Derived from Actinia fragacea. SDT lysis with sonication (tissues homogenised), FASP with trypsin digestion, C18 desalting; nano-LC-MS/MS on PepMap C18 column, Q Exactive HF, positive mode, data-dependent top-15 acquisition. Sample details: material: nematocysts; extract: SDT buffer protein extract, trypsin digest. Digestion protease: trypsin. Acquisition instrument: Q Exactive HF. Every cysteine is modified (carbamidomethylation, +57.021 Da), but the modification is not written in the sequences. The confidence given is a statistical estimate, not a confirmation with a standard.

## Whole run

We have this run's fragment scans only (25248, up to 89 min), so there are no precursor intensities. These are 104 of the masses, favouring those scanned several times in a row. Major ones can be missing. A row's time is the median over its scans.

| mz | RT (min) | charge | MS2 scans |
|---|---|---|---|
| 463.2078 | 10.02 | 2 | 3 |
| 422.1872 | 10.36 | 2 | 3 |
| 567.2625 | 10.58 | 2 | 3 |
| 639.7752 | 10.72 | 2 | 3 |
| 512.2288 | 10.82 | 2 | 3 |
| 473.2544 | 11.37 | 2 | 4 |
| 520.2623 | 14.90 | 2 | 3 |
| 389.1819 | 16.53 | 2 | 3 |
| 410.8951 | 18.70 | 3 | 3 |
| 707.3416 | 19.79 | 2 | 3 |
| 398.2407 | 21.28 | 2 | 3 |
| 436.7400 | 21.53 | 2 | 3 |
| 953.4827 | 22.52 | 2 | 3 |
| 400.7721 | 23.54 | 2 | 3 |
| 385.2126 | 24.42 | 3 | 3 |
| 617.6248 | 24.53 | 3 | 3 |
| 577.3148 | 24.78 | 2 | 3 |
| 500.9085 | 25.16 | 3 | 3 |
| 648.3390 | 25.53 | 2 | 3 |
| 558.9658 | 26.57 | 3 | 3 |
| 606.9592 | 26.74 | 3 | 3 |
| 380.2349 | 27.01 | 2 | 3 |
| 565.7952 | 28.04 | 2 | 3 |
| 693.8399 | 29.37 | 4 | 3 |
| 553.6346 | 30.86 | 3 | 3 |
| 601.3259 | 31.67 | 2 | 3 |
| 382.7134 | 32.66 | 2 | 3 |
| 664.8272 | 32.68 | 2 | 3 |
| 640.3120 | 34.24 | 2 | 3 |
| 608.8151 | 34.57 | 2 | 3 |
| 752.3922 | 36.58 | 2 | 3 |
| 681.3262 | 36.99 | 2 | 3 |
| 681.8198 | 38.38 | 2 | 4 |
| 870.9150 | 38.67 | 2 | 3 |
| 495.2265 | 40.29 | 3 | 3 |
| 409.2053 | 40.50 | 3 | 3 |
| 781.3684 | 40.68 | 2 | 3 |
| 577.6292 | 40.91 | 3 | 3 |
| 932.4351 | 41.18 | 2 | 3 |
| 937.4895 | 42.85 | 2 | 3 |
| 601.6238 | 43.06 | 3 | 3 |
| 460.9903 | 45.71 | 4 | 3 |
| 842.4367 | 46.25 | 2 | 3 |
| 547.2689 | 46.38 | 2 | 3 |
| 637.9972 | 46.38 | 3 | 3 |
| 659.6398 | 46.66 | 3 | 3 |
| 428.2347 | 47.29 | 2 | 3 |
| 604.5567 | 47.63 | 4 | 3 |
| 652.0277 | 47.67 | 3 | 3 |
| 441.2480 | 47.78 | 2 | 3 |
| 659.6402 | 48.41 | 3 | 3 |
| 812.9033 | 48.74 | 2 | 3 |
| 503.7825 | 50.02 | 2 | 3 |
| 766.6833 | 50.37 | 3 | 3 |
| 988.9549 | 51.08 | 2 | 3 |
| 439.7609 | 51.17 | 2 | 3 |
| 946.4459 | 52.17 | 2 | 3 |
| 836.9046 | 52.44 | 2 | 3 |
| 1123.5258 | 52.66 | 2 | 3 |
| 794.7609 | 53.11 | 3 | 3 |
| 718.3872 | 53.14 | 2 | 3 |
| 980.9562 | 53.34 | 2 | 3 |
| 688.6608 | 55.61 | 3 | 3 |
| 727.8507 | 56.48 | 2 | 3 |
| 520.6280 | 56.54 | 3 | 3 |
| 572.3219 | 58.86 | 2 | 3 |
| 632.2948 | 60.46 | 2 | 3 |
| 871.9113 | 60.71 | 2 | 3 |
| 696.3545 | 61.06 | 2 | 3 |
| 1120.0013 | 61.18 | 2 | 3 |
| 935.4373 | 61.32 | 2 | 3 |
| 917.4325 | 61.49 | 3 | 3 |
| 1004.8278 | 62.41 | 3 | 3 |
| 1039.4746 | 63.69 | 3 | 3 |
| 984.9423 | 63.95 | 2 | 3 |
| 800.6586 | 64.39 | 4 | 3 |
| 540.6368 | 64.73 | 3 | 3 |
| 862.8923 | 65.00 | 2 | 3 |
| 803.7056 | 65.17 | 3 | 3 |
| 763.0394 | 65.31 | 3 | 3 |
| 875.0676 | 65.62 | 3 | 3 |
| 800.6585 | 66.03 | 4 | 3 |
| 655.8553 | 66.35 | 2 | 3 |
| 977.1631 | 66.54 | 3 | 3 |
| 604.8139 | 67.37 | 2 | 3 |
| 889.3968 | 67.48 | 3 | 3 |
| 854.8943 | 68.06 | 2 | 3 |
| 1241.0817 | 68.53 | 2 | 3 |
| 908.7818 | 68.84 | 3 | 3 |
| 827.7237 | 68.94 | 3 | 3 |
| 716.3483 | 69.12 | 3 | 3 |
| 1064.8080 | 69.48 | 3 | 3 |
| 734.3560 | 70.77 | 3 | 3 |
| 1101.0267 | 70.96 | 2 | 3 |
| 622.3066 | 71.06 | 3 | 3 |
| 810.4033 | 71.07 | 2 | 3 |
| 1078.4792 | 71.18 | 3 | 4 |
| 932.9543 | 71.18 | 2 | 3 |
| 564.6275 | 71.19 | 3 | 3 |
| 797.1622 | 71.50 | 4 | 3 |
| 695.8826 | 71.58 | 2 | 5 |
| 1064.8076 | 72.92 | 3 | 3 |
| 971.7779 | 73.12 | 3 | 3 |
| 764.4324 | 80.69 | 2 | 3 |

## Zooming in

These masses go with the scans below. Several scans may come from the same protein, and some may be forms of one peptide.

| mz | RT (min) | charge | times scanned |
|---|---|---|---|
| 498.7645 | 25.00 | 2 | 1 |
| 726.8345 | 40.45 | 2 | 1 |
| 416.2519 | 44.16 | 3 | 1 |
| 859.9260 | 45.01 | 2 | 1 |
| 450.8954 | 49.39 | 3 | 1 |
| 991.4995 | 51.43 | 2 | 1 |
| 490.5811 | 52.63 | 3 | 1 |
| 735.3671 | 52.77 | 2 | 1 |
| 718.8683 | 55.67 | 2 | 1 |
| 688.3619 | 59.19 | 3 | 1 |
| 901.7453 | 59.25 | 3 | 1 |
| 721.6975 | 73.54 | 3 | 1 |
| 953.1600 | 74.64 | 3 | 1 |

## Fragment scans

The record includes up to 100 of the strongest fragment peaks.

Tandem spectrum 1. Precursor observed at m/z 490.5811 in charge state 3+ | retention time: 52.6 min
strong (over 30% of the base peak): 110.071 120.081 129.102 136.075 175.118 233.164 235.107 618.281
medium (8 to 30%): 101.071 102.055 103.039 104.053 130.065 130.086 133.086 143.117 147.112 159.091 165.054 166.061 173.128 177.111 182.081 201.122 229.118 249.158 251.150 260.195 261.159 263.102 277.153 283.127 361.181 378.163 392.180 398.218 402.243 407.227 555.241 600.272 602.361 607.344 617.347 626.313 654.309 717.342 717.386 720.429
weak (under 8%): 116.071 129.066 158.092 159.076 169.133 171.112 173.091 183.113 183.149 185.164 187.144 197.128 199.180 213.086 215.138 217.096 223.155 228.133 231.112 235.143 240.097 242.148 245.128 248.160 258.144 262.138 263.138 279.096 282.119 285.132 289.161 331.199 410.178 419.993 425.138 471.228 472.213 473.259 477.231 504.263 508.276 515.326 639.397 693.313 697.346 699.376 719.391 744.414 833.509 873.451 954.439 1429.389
Best match: YLYDVVVEQGER [0.99]
From: Hemicentin-2-like (LOC116303020, A0A6P8IN86, Actinia tenebrosa)
Labelled peaks:
m/z 101.071: imm(Q)
m/z 102.055: imm(E)
m/z 136.075: imm(Y)
m/z 158.092: y1-NH3
m/z 175.118: y1
m/z 249.158: a2
m/z 277.153: b2
m/z 361.181: y3
m/z 378.163: int(YDV)
m/z 392.180: int(LYD)
m/z 471.228: y4-H2O
m/z 472.213: y4-NH3
m/z 477.231: int(YDVV)
m/z 555.241: b4
m/z 600.272: y5-H2O
m/z 618.281: y5
m/z 626.313: a5
m/z 654.309: b5
m/z 717.342: y6

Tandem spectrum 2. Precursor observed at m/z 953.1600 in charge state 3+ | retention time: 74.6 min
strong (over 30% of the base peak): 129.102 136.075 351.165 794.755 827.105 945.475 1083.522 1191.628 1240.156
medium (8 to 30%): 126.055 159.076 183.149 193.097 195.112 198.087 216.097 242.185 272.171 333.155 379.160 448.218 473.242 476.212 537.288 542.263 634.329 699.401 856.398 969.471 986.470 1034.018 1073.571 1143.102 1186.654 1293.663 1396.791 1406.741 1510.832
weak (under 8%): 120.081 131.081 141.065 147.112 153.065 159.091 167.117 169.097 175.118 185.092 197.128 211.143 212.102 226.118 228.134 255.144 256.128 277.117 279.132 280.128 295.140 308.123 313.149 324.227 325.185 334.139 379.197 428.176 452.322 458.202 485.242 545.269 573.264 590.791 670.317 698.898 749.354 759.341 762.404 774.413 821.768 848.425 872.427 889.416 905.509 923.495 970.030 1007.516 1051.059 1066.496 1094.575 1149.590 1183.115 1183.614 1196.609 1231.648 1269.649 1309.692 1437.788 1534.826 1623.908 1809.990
Best match: ASGYPPPSYQWLNPILKPVDTFNPR [0.99]
From: Hemicentin-2-like (LOC116303020, A0A6P8IN86, Actinia tenebrosa)
Labelled peaks:
m/z 120.081: imm(F)
m/z 131.081: a2
m/z 136.075: imm(Y)
m/z 141.065: b2-H2O
m/z 159.076: b2
m/z 159.091: imm(W)
m/z 167.117: int(PP-CO)
m/z 175.118: y1
m/z 183.149: int(PI-CO)
m/z 185.092: int(PS)
m/z 195.112: int(PP)
m/z 197.128: int(PV)
m/z 198.087: b3-H2O
m/z 211.143: int(PI)
m/z 212.102: int(NP)
m/z 216.097: b3
m/z 228.134: int(LN)
m/z 242.185: int(LK)
m/z 255.144: y2-NH3
m/z 272.171: y2
m/z 308.123: int(SGY)
m/z 324.227: int(PIL)
m/z 325.185: int(LNP)
m/z 351.165: a4
m/z 379.160: b4
m/z 379.197: int(PPPS)
m/z 448.218: a5
m/z 452.322: int(PILK)
m/z 458.202: b5-H2O
m/z 473.242: y8²⁺
m/z 476.212: b5
m/z 537.288: y9²⁺
m/z 545.269: a6
m/z 573.264: b6
m/z 634.329: y5
m/z 670.317: b7
m/z 698.898: y12²⁺
m/z 699.401: y12²⁺ isotope
m/z 749.354: y6
m/z 759.341: int(PPSYQW)
m/z 848.425: y7
m/z 945.475: y8
m/z 1051.059: y17²⁺
m/z 1073.571: y9
m/z 1094.575: y18²⁺
m/z 1143.102: y19²⁺
m/z 1183.115: y20-NH3²⁺
m/z 1183.614: y20-NH3²⁺ isotope
m/z 1186.654: y10
m/z 1191.628: y20²⁺
m/z 1231.648: y21-NH3²⁺
m/z 1240.156: y21²⁺
m/z 1396.791: y12
m/z 1510.832: y13
m/z 1623.908: y14
m/z 1809.990: y15

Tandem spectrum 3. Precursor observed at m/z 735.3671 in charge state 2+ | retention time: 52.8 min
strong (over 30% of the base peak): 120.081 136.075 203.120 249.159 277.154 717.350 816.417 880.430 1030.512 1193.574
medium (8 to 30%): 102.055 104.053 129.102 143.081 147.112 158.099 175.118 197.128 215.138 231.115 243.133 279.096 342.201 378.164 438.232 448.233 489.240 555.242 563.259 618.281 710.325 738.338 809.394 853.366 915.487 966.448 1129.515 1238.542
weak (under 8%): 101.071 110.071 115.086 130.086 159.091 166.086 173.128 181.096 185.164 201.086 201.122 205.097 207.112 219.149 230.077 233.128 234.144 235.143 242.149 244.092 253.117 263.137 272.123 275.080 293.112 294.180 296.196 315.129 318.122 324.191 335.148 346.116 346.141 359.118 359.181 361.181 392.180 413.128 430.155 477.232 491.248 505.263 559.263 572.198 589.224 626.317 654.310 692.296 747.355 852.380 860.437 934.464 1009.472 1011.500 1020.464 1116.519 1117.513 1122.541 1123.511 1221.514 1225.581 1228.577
The same neutral mass as scan 1, in a different charge state and at about the same time. Shared peaks include that scan's b2, b4, b5, y1, y3, y5 and y6.
Best match: YLYDVVVEQGER [0.99]
From: Hemicentin-2-like (LOC116303020, A0A6P8IN86, Actinia tenebrosa)
Labelled peaks:
m/z 101.071: imm(Q)
m/z 102.055: imm(E)
m/z 136.075: imm(Y)
m/z 175.118: y1
m/z 249.159: a2
m/z 277.154: b2
m/z 315.129: int(EQG)
m/z 359.181: y6²⁺
m/z 361.181: y3
m/z 378.164: int(YDV)
m/z 392.180: int(LYD)
m/z 477.232: int(YDVV)
m/z 489.240: y4
m/z 491.248: int(LYDV)
m/z 555.242: b4
m/z 618.281: y5
m/z 626.317: a5
m/z 654.310: b5
m/z 717.350: y6
m/z 816.417: y7
m/z 915.487: y8
m/z 1030.512: y9
m/z 1193.574: y10

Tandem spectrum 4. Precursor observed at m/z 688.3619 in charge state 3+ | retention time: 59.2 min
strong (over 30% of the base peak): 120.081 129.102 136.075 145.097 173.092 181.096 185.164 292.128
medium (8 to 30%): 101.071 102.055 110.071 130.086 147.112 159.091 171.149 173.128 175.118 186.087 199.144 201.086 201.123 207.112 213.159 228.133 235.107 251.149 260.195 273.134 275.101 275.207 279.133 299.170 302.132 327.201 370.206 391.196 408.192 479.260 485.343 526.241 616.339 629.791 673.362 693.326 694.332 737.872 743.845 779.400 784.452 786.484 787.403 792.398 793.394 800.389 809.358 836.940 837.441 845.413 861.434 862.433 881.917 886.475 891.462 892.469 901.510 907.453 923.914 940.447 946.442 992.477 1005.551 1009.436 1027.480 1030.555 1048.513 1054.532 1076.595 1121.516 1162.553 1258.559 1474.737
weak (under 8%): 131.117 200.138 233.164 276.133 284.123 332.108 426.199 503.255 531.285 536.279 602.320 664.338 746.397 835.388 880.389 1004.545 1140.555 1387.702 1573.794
Best match: YQVVVSEDLEDGPFPIKK [0.99]
From: Hemicentin-2-like (LOC116303020, A0A6P8IN86, Actinia tenebrosa)
Labelled peaks:
m/z 101.071: imm(Q)
m/z 102.055: imm(E)
m/z 120.081: imm(F)
m/z 129.102: y1-H2O
m/z 130.086: y1-NH3
m/z 136.075: imm(Y)
m/z 147.112: y1
m/z 275.101: b2-NH3
m/z 275.207: y2
m/z 292.128: b2
m/z 327.201: int(QVV)
m/z 332.108: int(SED)
m/z 391.196: b3
m/z 485.343: y4
m/z 737.872: y13²⁺
m/z 786.484: y7
m/z 787.403: y14²⁺
m/z 836.940: y15²⁺
m/z 837.441: y15²⁺ isotope
m/z 886.475: y16²⁺
m/z 901.510: y8
m/z 1030.555: y9
m/z 1162.553: b10
m/z 1387.702: y12
m/z 1474.737: y13
m/z 1573.794: y14
Likely co-fragmented peptide: HIGMSPADAEFQYLDNVR, charge 3, m/z 688.33; its peaks: y1 175.118, b2 251.149, y4 503.255, b5 526.241, y5 616.339, b7 694.332, y6 779.400, b8 809.358, b9 880.389, y7 907.453, b10 1009.436, y8 1054.532

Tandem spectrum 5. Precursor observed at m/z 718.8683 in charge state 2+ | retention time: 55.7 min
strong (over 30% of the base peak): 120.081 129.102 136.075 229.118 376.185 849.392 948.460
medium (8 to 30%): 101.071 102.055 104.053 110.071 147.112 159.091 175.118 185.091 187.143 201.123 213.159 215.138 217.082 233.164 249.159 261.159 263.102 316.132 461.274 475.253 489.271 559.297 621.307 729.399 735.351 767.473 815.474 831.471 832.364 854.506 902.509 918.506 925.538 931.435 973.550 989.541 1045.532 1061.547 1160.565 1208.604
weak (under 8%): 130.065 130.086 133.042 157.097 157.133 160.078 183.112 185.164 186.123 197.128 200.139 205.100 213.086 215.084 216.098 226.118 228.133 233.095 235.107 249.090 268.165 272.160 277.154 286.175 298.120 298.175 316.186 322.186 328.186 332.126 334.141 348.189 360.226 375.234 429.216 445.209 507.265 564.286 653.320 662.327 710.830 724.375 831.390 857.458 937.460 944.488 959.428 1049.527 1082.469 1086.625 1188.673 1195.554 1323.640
Best match: IDFLVNNGGGQFR [0.99]
From: Peroxisomal trans-2-enoyl-CoA reductase (LOC116296697, A0A6P8I7F3, Actinia tenebrosa)
Labelled peaks:
m/z 101.071: imm(Q)
m/z 120.081: imm(F)
m/z 175.118: y1
m/z 185.164: int(LV-CO)
m/z 201.123: a2
m/z 213.159: int(LV)
m/z 229.118: b2
m/z 233.164: int(FL-CO)
m/z 235.107: int(DF-CO)
m/z 261.159: int(FL)
m/z 263.102: int(DF)
m/z 322.186: y2
m/z 348.189: a3
m/z 360.226: int(FLV)
m/z 376.185: b3
m/z 461.274: a4
m/z 475.253: int(DFLV)
m/z 489.271: b4
m/z 507.265: y4
m/z 564.286: y5
m/z 621.307: y6
m/z 653.320: y12-H2O²⁺
m/z 662.327: y12²⁺
m/z 735.351: y7
m/z 832.364: y8-NH3
m/z 849.392: y8
m/z 931.435: y9-NH3
m/z 948.460: y9
m/z 1061.547: y10
m/z 1208.604: y11
m/z 1323.640: y12

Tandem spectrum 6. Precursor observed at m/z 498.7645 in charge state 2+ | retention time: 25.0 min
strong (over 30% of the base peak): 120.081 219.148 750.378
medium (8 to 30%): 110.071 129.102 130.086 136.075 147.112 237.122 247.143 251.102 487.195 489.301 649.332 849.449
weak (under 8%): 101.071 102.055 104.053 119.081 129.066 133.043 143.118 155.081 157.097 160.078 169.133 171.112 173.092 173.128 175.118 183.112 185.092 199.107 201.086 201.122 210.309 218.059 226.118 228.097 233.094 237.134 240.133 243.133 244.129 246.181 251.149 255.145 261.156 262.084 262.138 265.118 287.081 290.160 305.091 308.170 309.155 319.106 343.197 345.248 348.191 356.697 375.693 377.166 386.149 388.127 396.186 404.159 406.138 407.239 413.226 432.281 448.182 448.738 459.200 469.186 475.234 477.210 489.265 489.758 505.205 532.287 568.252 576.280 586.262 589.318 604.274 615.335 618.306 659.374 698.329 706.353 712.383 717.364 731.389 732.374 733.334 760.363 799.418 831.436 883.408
Best match: FVTCGSVVK [0.99]
From: Stromal cell-derived factor 2-like (LOC116292299, A0A6P8HRW2, Actinia tenebrosa)
Labelled peaks:
m/z 120.081: imm(F)
m/z 129.102: y1-H2O
m/z 130.086: y1-NH3
m/z 133.043: imm(C(cam))
m/z 147.112: y1
m/z 173.128: int(VT-CO)
m/z 183.112: int(VT-H2O)
m/z 201.122: int(VT)
m/z 218.059: int(CG)
m/z 219.148: a2
m/z 226.118: int(GSV-H2O)
m/z 244.129: int(GSV)
m/z 246.181: y2
m/z 247.143: b2
m/z 262.084: int(TC)
m/z 287.081: int(CGS-H2O)
m/z 305.091: int(CGS)
m/z 319.106: int(TCG)
m/z 343.197: int(GSVV)
m/z 345.248: y3
m/z 348.191: b3
m/z 375.693: y7²⁺
m/z 404.159: int(CGSV)
m/z 406.138: int(TCGS)
m/z 432.281: y4
m/z 489.301: y5
m/z 489.758: p-H2O²⁺
m/z 649.332: y6
m/z 732.374: y7-H2O
m/z 733.334: b7-H2O
m/z 750.378: y7
m/z 831.436: y8-H2O
m/z 849.449: y8

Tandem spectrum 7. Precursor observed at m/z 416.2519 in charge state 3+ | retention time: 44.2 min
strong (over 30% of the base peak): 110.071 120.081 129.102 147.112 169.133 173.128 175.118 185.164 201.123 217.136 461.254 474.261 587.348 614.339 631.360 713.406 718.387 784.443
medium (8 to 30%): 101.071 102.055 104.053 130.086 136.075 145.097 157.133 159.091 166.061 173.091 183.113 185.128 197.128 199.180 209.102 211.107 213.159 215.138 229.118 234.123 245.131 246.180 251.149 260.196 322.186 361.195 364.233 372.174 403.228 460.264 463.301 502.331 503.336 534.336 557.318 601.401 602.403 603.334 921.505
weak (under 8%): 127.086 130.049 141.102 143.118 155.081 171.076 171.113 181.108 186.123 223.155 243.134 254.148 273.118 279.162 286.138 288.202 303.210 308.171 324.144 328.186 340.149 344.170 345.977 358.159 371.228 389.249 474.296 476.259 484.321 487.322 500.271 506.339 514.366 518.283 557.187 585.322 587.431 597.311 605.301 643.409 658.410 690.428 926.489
Best match: VIIHAVGPVWR [0.99]
From: Uncharacterized protein LOC116306030 (LOC116306030, A0A6P8IXT6, Actinia tenebrosa)
Labelled peaks:
m/z 110.071: imm(H)
m/z 159.091: imm(W)
m/z 175.118: y1
m/z 185.164: a2
m/z 213.159: b2
m/z 254.148: int(VGP)
m/z 279.162: y4²⁺
m/z 308.171: int(HAV)
m/z 322.186: int(IHA)
m/z 344.170: y2-NH3
m/z 361.195: y2
m/z 364.233: int(IIH)
m/z 460.264: y3
m/z 461.254: y8²⁺
m/z 463.301: b4
m/z 506.339: a5
m/z 534.336: b5
m/z 557.318: y4
m/z 597.311: y5-NH3
m/z 614.339: y5
m/z 690.428: b7
m/z 713.406: y6
m/z 784.443: y7
m/z 921.505: y8

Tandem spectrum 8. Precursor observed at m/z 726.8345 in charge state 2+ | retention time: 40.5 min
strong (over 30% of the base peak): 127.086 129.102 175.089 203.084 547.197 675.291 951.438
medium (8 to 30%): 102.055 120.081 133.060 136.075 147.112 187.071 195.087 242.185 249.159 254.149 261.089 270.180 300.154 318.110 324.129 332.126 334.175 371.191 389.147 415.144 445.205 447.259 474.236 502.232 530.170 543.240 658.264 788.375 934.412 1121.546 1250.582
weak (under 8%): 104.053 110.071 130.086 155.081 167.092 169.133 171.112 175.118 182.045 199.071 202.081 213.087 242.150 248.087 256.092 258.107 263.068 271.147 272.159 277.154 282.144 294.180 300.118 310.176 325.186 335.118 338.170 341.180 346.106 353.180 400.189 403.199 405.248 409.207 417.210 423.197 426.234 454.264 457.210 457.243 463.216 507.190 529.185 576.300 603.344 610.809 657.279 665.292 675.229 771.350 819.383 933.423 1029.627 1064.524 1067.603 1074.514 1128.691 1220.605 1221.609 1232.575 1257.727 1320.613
Best match: AMEGIYIKPDSDN [0.99]
From: Stromal cell-derived factor 2-like (LOC116292299, A0A6P8HRW2, Actinia tenebrosa)
Labelled peaks:
m/z 102.055: imm(E)
m/z 104.053: imm(M)
m/z 133.060: y1
m/z 136.075: imm(Y)
m/z 171.112: int(GI)
m/z 175.089: a2
m/z 187.071: int(EG)
m/z 203.084: b2
m/z 213.087: int(PD)
m/z 242.185: int(IK)
m/z 248.087: y2
m/z 249.159: int(IY-CO)
m/z 261.089: int(ME)
m/z 277.154: int(IY)
m/z 282.144: int(EGI-H2O)
m/z 300.118: int(PDS)
m/z 300.154: int(EGI)
m/z 318.110: int(MEG)
m/z 332.126: b3
m/z 334.175: int(GIY)
m/z 335.118: y3
m/z 341.180: int(KPD)
m/z 389.147: b4
m/z 405.248: int(YIK)
m/z 415.144: int(PDSD)
m/z 447.259: int(GIYI)
m/z 454.264: int(IKPD)
m/z 463.216: int(EGIY)
m/z 474.236: a5
m/z 502.232: b5
m/z 529.185: y5-H2O
m/z 530.170: y5-NH3
m/z 547.197: y5
m/z 657.279: y6-H2O
m/z 658.264: y6-NH3
m/z 665.292: b6
m/z 675.291: y6
m/z 771.350: y7-NH3
m/z 788.375: y7
m/z 933.423: y8-H2O
m/z 934.412: y8-NH3
m/z 951.438: y8
m/z 1064.524: y9
m/z 1121.546: y10
m/z 1232.575: y11-H2O
m/z 1250.582: y11
m/z 1320.613: b12

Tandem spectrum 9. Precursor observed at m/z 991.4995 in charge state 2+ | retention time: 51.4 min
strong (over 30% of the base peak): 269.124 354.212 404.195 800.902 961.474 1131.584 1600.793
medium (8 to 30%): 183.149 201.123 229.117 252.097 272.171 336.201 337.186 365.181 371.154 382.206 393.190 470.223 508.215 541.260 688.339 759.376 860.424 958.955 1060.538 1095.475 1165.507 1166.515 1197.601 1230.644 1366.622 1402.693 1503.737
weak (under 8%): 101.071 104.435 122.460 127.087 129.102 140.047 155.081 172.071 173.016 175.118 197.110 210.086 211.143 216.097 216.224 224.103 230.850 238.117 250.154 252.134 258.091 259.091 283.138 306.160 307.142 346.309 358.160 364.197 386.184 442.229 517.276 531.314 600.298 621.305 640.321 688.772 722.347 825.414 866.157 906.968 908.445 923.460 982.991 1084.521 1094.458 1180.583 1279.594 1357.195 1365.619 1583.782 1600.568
Best match: NGPLPTGDVAVTTAGNLPCK [0.99]
From: Uncharacterized protein LOC116306030 (LOC116306030, A0A6P8IXT6, Actinia tenebrosa)
Labelled peaks:
m/z 127.087: int(GP-CO)
m/z 129.102: y1-H2O
m/z 155.081: int(GP)
m/z 172.071: b2
m/z 183.149: int(PL-CO)
m/z 201.123: int(VT)
m/z 211.143: int(PL)
m/z 252.097: b3-NH3
m/z 258.091: int(PC)
m/z 269.124: b3
m/z 307.142: y2
m/z 354.212: a4
m/z 364.197: b4-H2O
m/z 365.181: b4-NH3
m/z 371.154: int(PTGD)
m/z 382.206: b4
m/z 386.184: y3-H2O
m/z 404.195: y3
m/z 470.223: int(PTGDV)
m/z 517.276: y4
m/z 541.260: int(PTGDVA)
m/z 688.339: y6
m/z 759.376: y7
m/z 800.902: y16²⁺
m/z 860.424: y8
m/z 961.474: y9
m/z 982.991: p-NH3²⁺
m/z 1060.538: y10
m/z 1131.584: y11
m/z 1230.644: y12
m/z 1402.693: y14
m/z 1503.737: y15
m/z 1600.793: y16

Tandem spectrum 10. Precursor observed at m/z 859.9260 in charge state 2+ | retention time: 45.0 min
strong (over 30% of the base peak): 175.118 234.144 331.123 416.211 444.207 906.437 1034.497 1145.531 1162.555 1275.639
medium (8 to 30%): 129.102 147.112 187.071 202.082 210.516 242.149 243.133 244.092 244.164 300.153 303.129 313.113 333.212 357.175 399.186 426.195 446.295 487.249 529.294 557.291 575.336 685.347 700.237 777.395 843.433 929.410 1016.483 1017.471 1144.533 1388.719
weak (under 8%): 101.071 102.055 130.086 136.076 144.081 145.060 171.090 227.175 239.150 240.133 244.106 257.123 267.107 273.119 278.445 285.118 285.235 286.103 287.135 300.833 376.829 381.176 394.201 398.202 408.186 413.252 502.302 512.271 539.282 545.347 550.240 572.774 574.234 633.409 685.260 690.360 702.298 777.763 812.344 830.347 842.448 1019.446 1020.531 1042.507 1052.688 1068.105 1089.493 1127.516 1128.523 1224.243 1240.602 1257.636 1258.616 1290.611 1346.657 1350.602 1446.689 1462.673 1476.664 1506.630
Best match: SGGEIIQQESDELVSK [0.99]
From: Uncharacterized protein LOC116306030 (LOC116306030, A0A6P8IXT6, Actinia tenebrosa)
Labelled peaks:
m/z 101.071: imm(Q)
m/z 102.055: imm(E)
m/z 129.102: y1-H2O
m/z 130.086: y1-NH3
m/z 145.060: b2
m/z 147.112: y1
m/z 187.071: int(GE)
m/z 202.082: b3
m/z 227.175: int(II)
m/z 234.144: y2
m/z 242.149: int(IQ)
m/z 243.133: int(EI)
m/z 244.092: int(GGE)
m/z 257.123: int(QQ)
m/z 300.153: int(GEI)
m/z 303.129: a4
m/z 313.113: b4-H2O
m/z 331.123: b4
m/z 333.212: y3
m/z 357.175: int(GGEI)
m/z 416.211: a5
m/z 426.195: b5-H2O
m/z 444.207: b5
m/z 446.295: y4
m/z 529.294: a6
m/z 539.282: b6-H2O
m/z 557.291: b6
m/z 572.774: y10-H2O²⁺
m/z 575.336: y5
m/z 685.347: b7
m/z 690.360: y6
m/z 777.395: y7
m/z 906.437: y8
m/z 1016.483: y9-H2O
m/z 1017.471: y9-NH3
m/z 1034.497: y9
m/z 1145.531: y10-NH3
m/z 1162.555: y10
m/z 1257.636: y11-H2O
m/z 1258.616: y11-NH3
m/z 1275.639: y11
m/z 1388.719: y12

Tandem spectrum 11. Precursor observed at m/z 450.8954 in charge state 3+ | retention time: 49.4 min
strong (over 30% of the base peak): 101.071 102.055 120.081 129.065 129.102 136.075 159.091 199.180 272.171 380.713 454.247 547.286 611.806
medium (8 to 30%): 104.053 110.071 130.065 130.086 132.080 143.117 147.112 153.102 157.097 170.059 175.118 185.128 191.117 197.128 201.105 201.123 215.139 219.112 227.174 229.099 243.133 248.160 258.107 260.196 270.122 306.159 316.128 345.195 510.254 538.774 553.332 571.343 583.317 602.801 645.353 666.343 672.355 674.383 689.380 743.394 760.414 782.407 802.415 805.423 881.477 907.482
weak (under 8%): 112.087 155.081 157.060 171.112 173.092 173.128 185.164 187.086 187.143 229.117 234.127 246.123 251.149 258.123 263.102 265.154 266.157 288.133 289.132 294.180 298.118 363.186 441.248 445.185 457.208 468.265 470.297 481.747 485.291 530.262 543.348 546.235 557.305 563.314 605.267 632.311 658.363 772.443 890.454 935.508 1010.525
Best match: GAEWFAGFGRPR [0.99]
From: NADH dehydrogenase [ubiquinone] flavoprotein 1, mitochondrial (LOC116304682, A0A6P8ITQ9, Actinia tenebrosa)
Labelled peaks:
m/z 101.071: a2
m/z 102.055: imm(E)
m/z 112.087: imm(R-NH3)
m/z 120.081: imm(F)
m/z 129.065: b2
m/z 159.091: imm(W)
m/z 175.118: y1
m/z 191.117: int(FA-CO)
m/z 219.112: int(FA)
m/z 258.107: b3
m/z 272.171: y2
m/z 288.133: int(EW-CO)
m/z 298.118: int(EW-H2O)
m/z 316.128: int(EW)
m/z 345.195: y6²⁺
m/z 380.713: y7²⁺
m/z 454.247: y8²⁺
m/z 468.265: y4-NH3
m/z 485.291: y4
m/z 538.774: y9-NH3²⁺
m/z 547.286: y9²⁺
m/z 602.801: y10-H2O²⁺
m/z 611.806: y10²⁺
m/z 672.355: y6-NH3
m/z 689.380: y6
m/z 743.394: y7-NH3
m/z 760.414: y7
m/z 890.454: y8-NH3
m/z 907.482: y8

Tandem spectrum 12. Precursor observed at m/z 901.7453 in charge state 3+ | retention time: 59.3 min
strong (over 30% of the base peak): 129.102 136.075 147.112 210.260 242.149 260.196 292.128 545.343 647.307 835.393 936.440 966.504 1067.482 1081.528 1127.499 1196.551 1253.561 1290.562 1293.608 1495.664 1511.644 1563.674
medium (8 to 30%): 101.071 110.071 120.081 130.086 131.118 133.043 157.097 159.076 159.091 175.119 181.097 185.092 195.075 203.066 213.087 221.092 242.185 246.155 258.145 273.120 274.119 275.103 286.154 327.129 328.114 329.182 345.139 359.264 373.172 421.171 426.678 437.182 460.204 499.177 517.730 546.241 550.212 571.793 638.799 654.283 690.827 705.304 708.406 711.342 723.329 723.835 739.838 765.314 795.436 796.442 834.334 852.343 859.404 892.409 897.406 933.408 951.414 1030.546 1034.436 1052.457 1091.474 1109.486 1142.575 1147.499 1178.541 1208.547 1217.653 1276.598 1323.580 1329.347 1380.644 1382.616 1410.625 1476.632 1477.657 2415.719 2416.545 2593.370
Best match: YGSGSGQQSVTGVDSPDDGNSYWVIK [0.99]
From: Stromal cell-derived factor 2-like (LOC116292299, A0A6P8HRW2, Actinia tenebrosa)
Labelled peaks:
m/z 101.071: imm(Q)
m/z 129.102: y1-H2O
m/z 130.086: y1-NH3
m/z 136.075: imm(Y)
m/z 147.112: y1
m/z 157.097: int(GV)
m/z 159.076: int(TG)
m/z 159.091: imm(W)
m/z 185.092: int(SP)
m/z 203.066: int(DS)
m/z 213.087: int(PD)
m/z 221.092: b2
m/z 242.185: y2-H2O
m/z 258.145: int(VTG)
m/z 260.196: y2
m/z 273.120: int(SGQ)
m/z 286.154: int(WV)
m/z 328.114: int(PDD)
m/z 359.264: y3
m/z 373.172: int(TGVD)
m/z 437.182: int(SYW)
m/z 499.177: int(PDDGN)
m/z 545.343: y4
m/z 638.799: y11-NH3²⁺
m/z 647.307: y11²⁺
m/z 690.827: y12²⁺
m/z 708.406: y5
m/z 765.314: b8
m/z 795.436: y6
m/z 834.334: b9-H2O
m/z 852.343: b9
m/z 933.408: b10-H2O
m/z 951.414: b10
m/z 966.504: y8
m/z 1052.457: b11
m/z 1081.528: y9
m/z 1091.474: b12-H2O
m/z 1109.486: b12
m/z 1178.541: y10-H2O
m/z 1196.551: y10
m/z 1208.547: b13
m/z 1293.608: y11
m/z 1323.580: b14
m/z 1380.644: y12
m/z 1477.657: y13-H2O
m/z 1495.664: y13

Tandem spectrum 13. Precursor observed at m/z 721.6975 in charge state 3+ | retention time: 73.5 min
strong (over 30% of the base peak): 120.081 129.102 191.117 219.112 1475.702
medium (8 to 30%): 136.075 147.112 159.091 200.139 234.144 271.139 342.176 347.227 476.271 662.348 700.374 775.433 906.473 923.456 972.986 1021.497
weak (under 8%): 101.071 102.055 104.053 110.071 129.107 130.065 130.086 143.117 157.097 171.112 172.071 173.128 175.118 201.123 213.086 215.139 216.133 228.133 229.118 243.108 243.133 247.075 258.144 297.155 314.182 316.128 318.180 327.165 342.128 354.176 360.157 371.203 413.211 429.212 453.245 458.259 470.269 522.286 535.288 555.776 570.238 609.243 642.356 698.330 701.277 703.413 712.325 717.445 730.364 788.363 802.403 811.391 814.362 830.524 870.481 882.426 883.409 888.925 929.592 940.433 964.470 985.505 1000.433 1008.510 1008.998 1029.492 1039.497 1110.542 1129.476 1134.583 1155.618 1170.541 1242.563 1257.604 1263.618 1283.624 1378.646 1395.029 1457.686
Best match: FAVGNAKPDEIDMLWELSK [0.99]
From: NADH dehydrogenase [ubiquinone] flavoprotein 1, mitochondrial (LOC116304682, A0A6P8ITQ9, Actinia tenebrosa)
Labelled peaks:
m/z 102.055: imm(E)
m/z 104.053: imm(M)
m/z 120.081: imm(F)
m/z 129.102: y1-H2O
m/z 130.086: y1-NH3
m/z 143.117: int(AV-CO)
m/z 147.112: y1
m/z 157.097: int(VG)
m/z 159.091: imm(W)
m/z 171.112: int(AV)
m/z 172.071: int(GN)
m/z 173.128: int(LS-CO)
m/z 191.117: a2
m/z 200.139: int(AK)
m/z 201.123: int(LS)
m/z 213.086: int(PD)
m/z 215.139: int(EI-CO)
m/z 216.133: y2-H2O
m/z 219.112: b2
m/z 228.133: int(AVG)
m/z 229.118: int(ID)
m/z 234.144: y2
m/z 243.108: int(GNA)
m/z 243.133: int(EI)
m/z 247.075: int(DM)
m/z 271.139: int(VGN)
m/z 314.182: int(NAK)
m/z 316.128: int(WE)
m/z 318.180: b3
m/z 342.128: int(PDE)
m/z 342.176: int(AVGN)
m/z 347.227: y3
m/z 360.157: int(IDM)
m/z 371.203: int(GNAK)
m/z 429.212: int(LWE)
m/z 458.259: y4-H2O
m/z 476.271: y4
m/z 570.238: int(PDEID)
m/z 662.348: y5
m/z 701.277: int(PDEIDM)
m/z 775.433: y6
m/z 802.403: y13²⁺
m/z 906.473: y7
m/z 923.456: y16²⁺
m/z 964.470: y17-NH3²⁺
m/z 972.986: y17²⁺
m/z 1008.510: y18²⁺
m/z 1021.497: y8
m/z 1029.492: b10
m/z 1134.583: y9
m/z 1257.604: b12
m/z 1263.618: y10
m/z 1378.646: y11
m/z 1457.686: y12-H2O
m/z 1475.702: y12

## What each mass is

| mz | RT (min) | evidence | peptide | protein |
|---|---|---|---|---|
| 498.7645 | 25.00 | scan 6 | FVTCGSVVK | Stromal cell-derived factor 2-like (A0A6P8HRW2) |
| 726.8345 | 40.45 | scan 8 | AMEGIYIKPDSDN | Stromal cell-derived factor 2-like (A0A6P8HRW2) |
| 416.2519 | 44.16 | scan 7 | VIIHAVGPVWR | Uncharacterized protein LOC116306030 (A0A6P8IXT6) |
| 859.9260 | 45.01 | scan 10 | SGGEIIQQESDELVSK | Uncharacterized protein LOC116306030 (A0A6P8IXT6) |
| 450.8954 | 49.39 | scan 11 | GAEWFAGFGRPR | NADH dehydrogenase [ubiquinone] flavoprotein 1, mitochondrial (A0A6P8ITQ9) |
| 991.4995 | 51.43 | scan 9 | NGPLPTGDVAVTTAGNLPCK | Uncharacterized protein LOC116306030 (A0A6P8IXT6) |
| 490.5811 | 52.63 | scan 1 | YLYDVVVEQGER | Hemicentin-2-like (A0A6P8IN86) |
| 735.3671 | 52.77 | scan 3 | YLYDVVVEQGER | Hemicentin-2-like (A0A6P8IN86) |
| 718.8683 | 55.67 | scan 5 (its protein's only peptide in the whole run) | IDFLVNNGGGQFR | Peroxisomal trans-2-enoyl-CoA reductase (A0A6P8I7F3) (rests on one peptide) |
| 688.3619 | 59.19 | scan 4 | YQVVVSEDLEDGPFPIKK | Hemicentin-2-like (A0A6P8IN86) |
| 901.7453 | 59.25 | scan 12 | YGSGSGQQSVTGVDSPDDGNSYWVIK | Stromal cell-derived factor 2-like (A0A6P8HRW2) |
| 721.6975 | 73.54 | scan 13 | FAVGNAKPDEIDMLWELSK | NADH dehydrogenase [ubiquinone] flavoprotein 1, mitochondrial (A0A6P8ITQ9) |
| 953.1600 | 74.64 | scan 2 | ASGYPPPSYQWLNPILKPVDTFNPR | Hemicentin-2-like (A0A6P8IN86) |

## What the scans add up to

- Scans 1, 2, 3 and 4: 3 peptides of Hemicentin-2-like (LOC116303020, A0A6P8IN86, Actinia tenebrosa). These scans cover residues 230-254, 306-317 and 611-628 of its 702 residues.
- Scans 6, 8 and 12: 3 peptides of Stromal cell-derived factor 2-like (LOC116292299, A0A6P8HRW2, Actinia tenebrosa). These scans cover residues 44-52, 69-94 and 211-223 of its 223 residues.
- Scans 7, 9 and 10: 3 peptides of Uncharacterized protein LOC116306030 (LOC116306030, A0A6P8IXT6, Actinia tenebrosa). These scans cover residues 93-139 of its 244 residues.
- Scans 11 and 13: 2 peptides of NADH dehydrogenase [ubiquinone] flavoprotein 1, mitochondrial (LOC116304682, A0A6P8ITQ9, Actinia tenebrosa). These scans cover residues 269-280 and 410-428 of its 476 residues.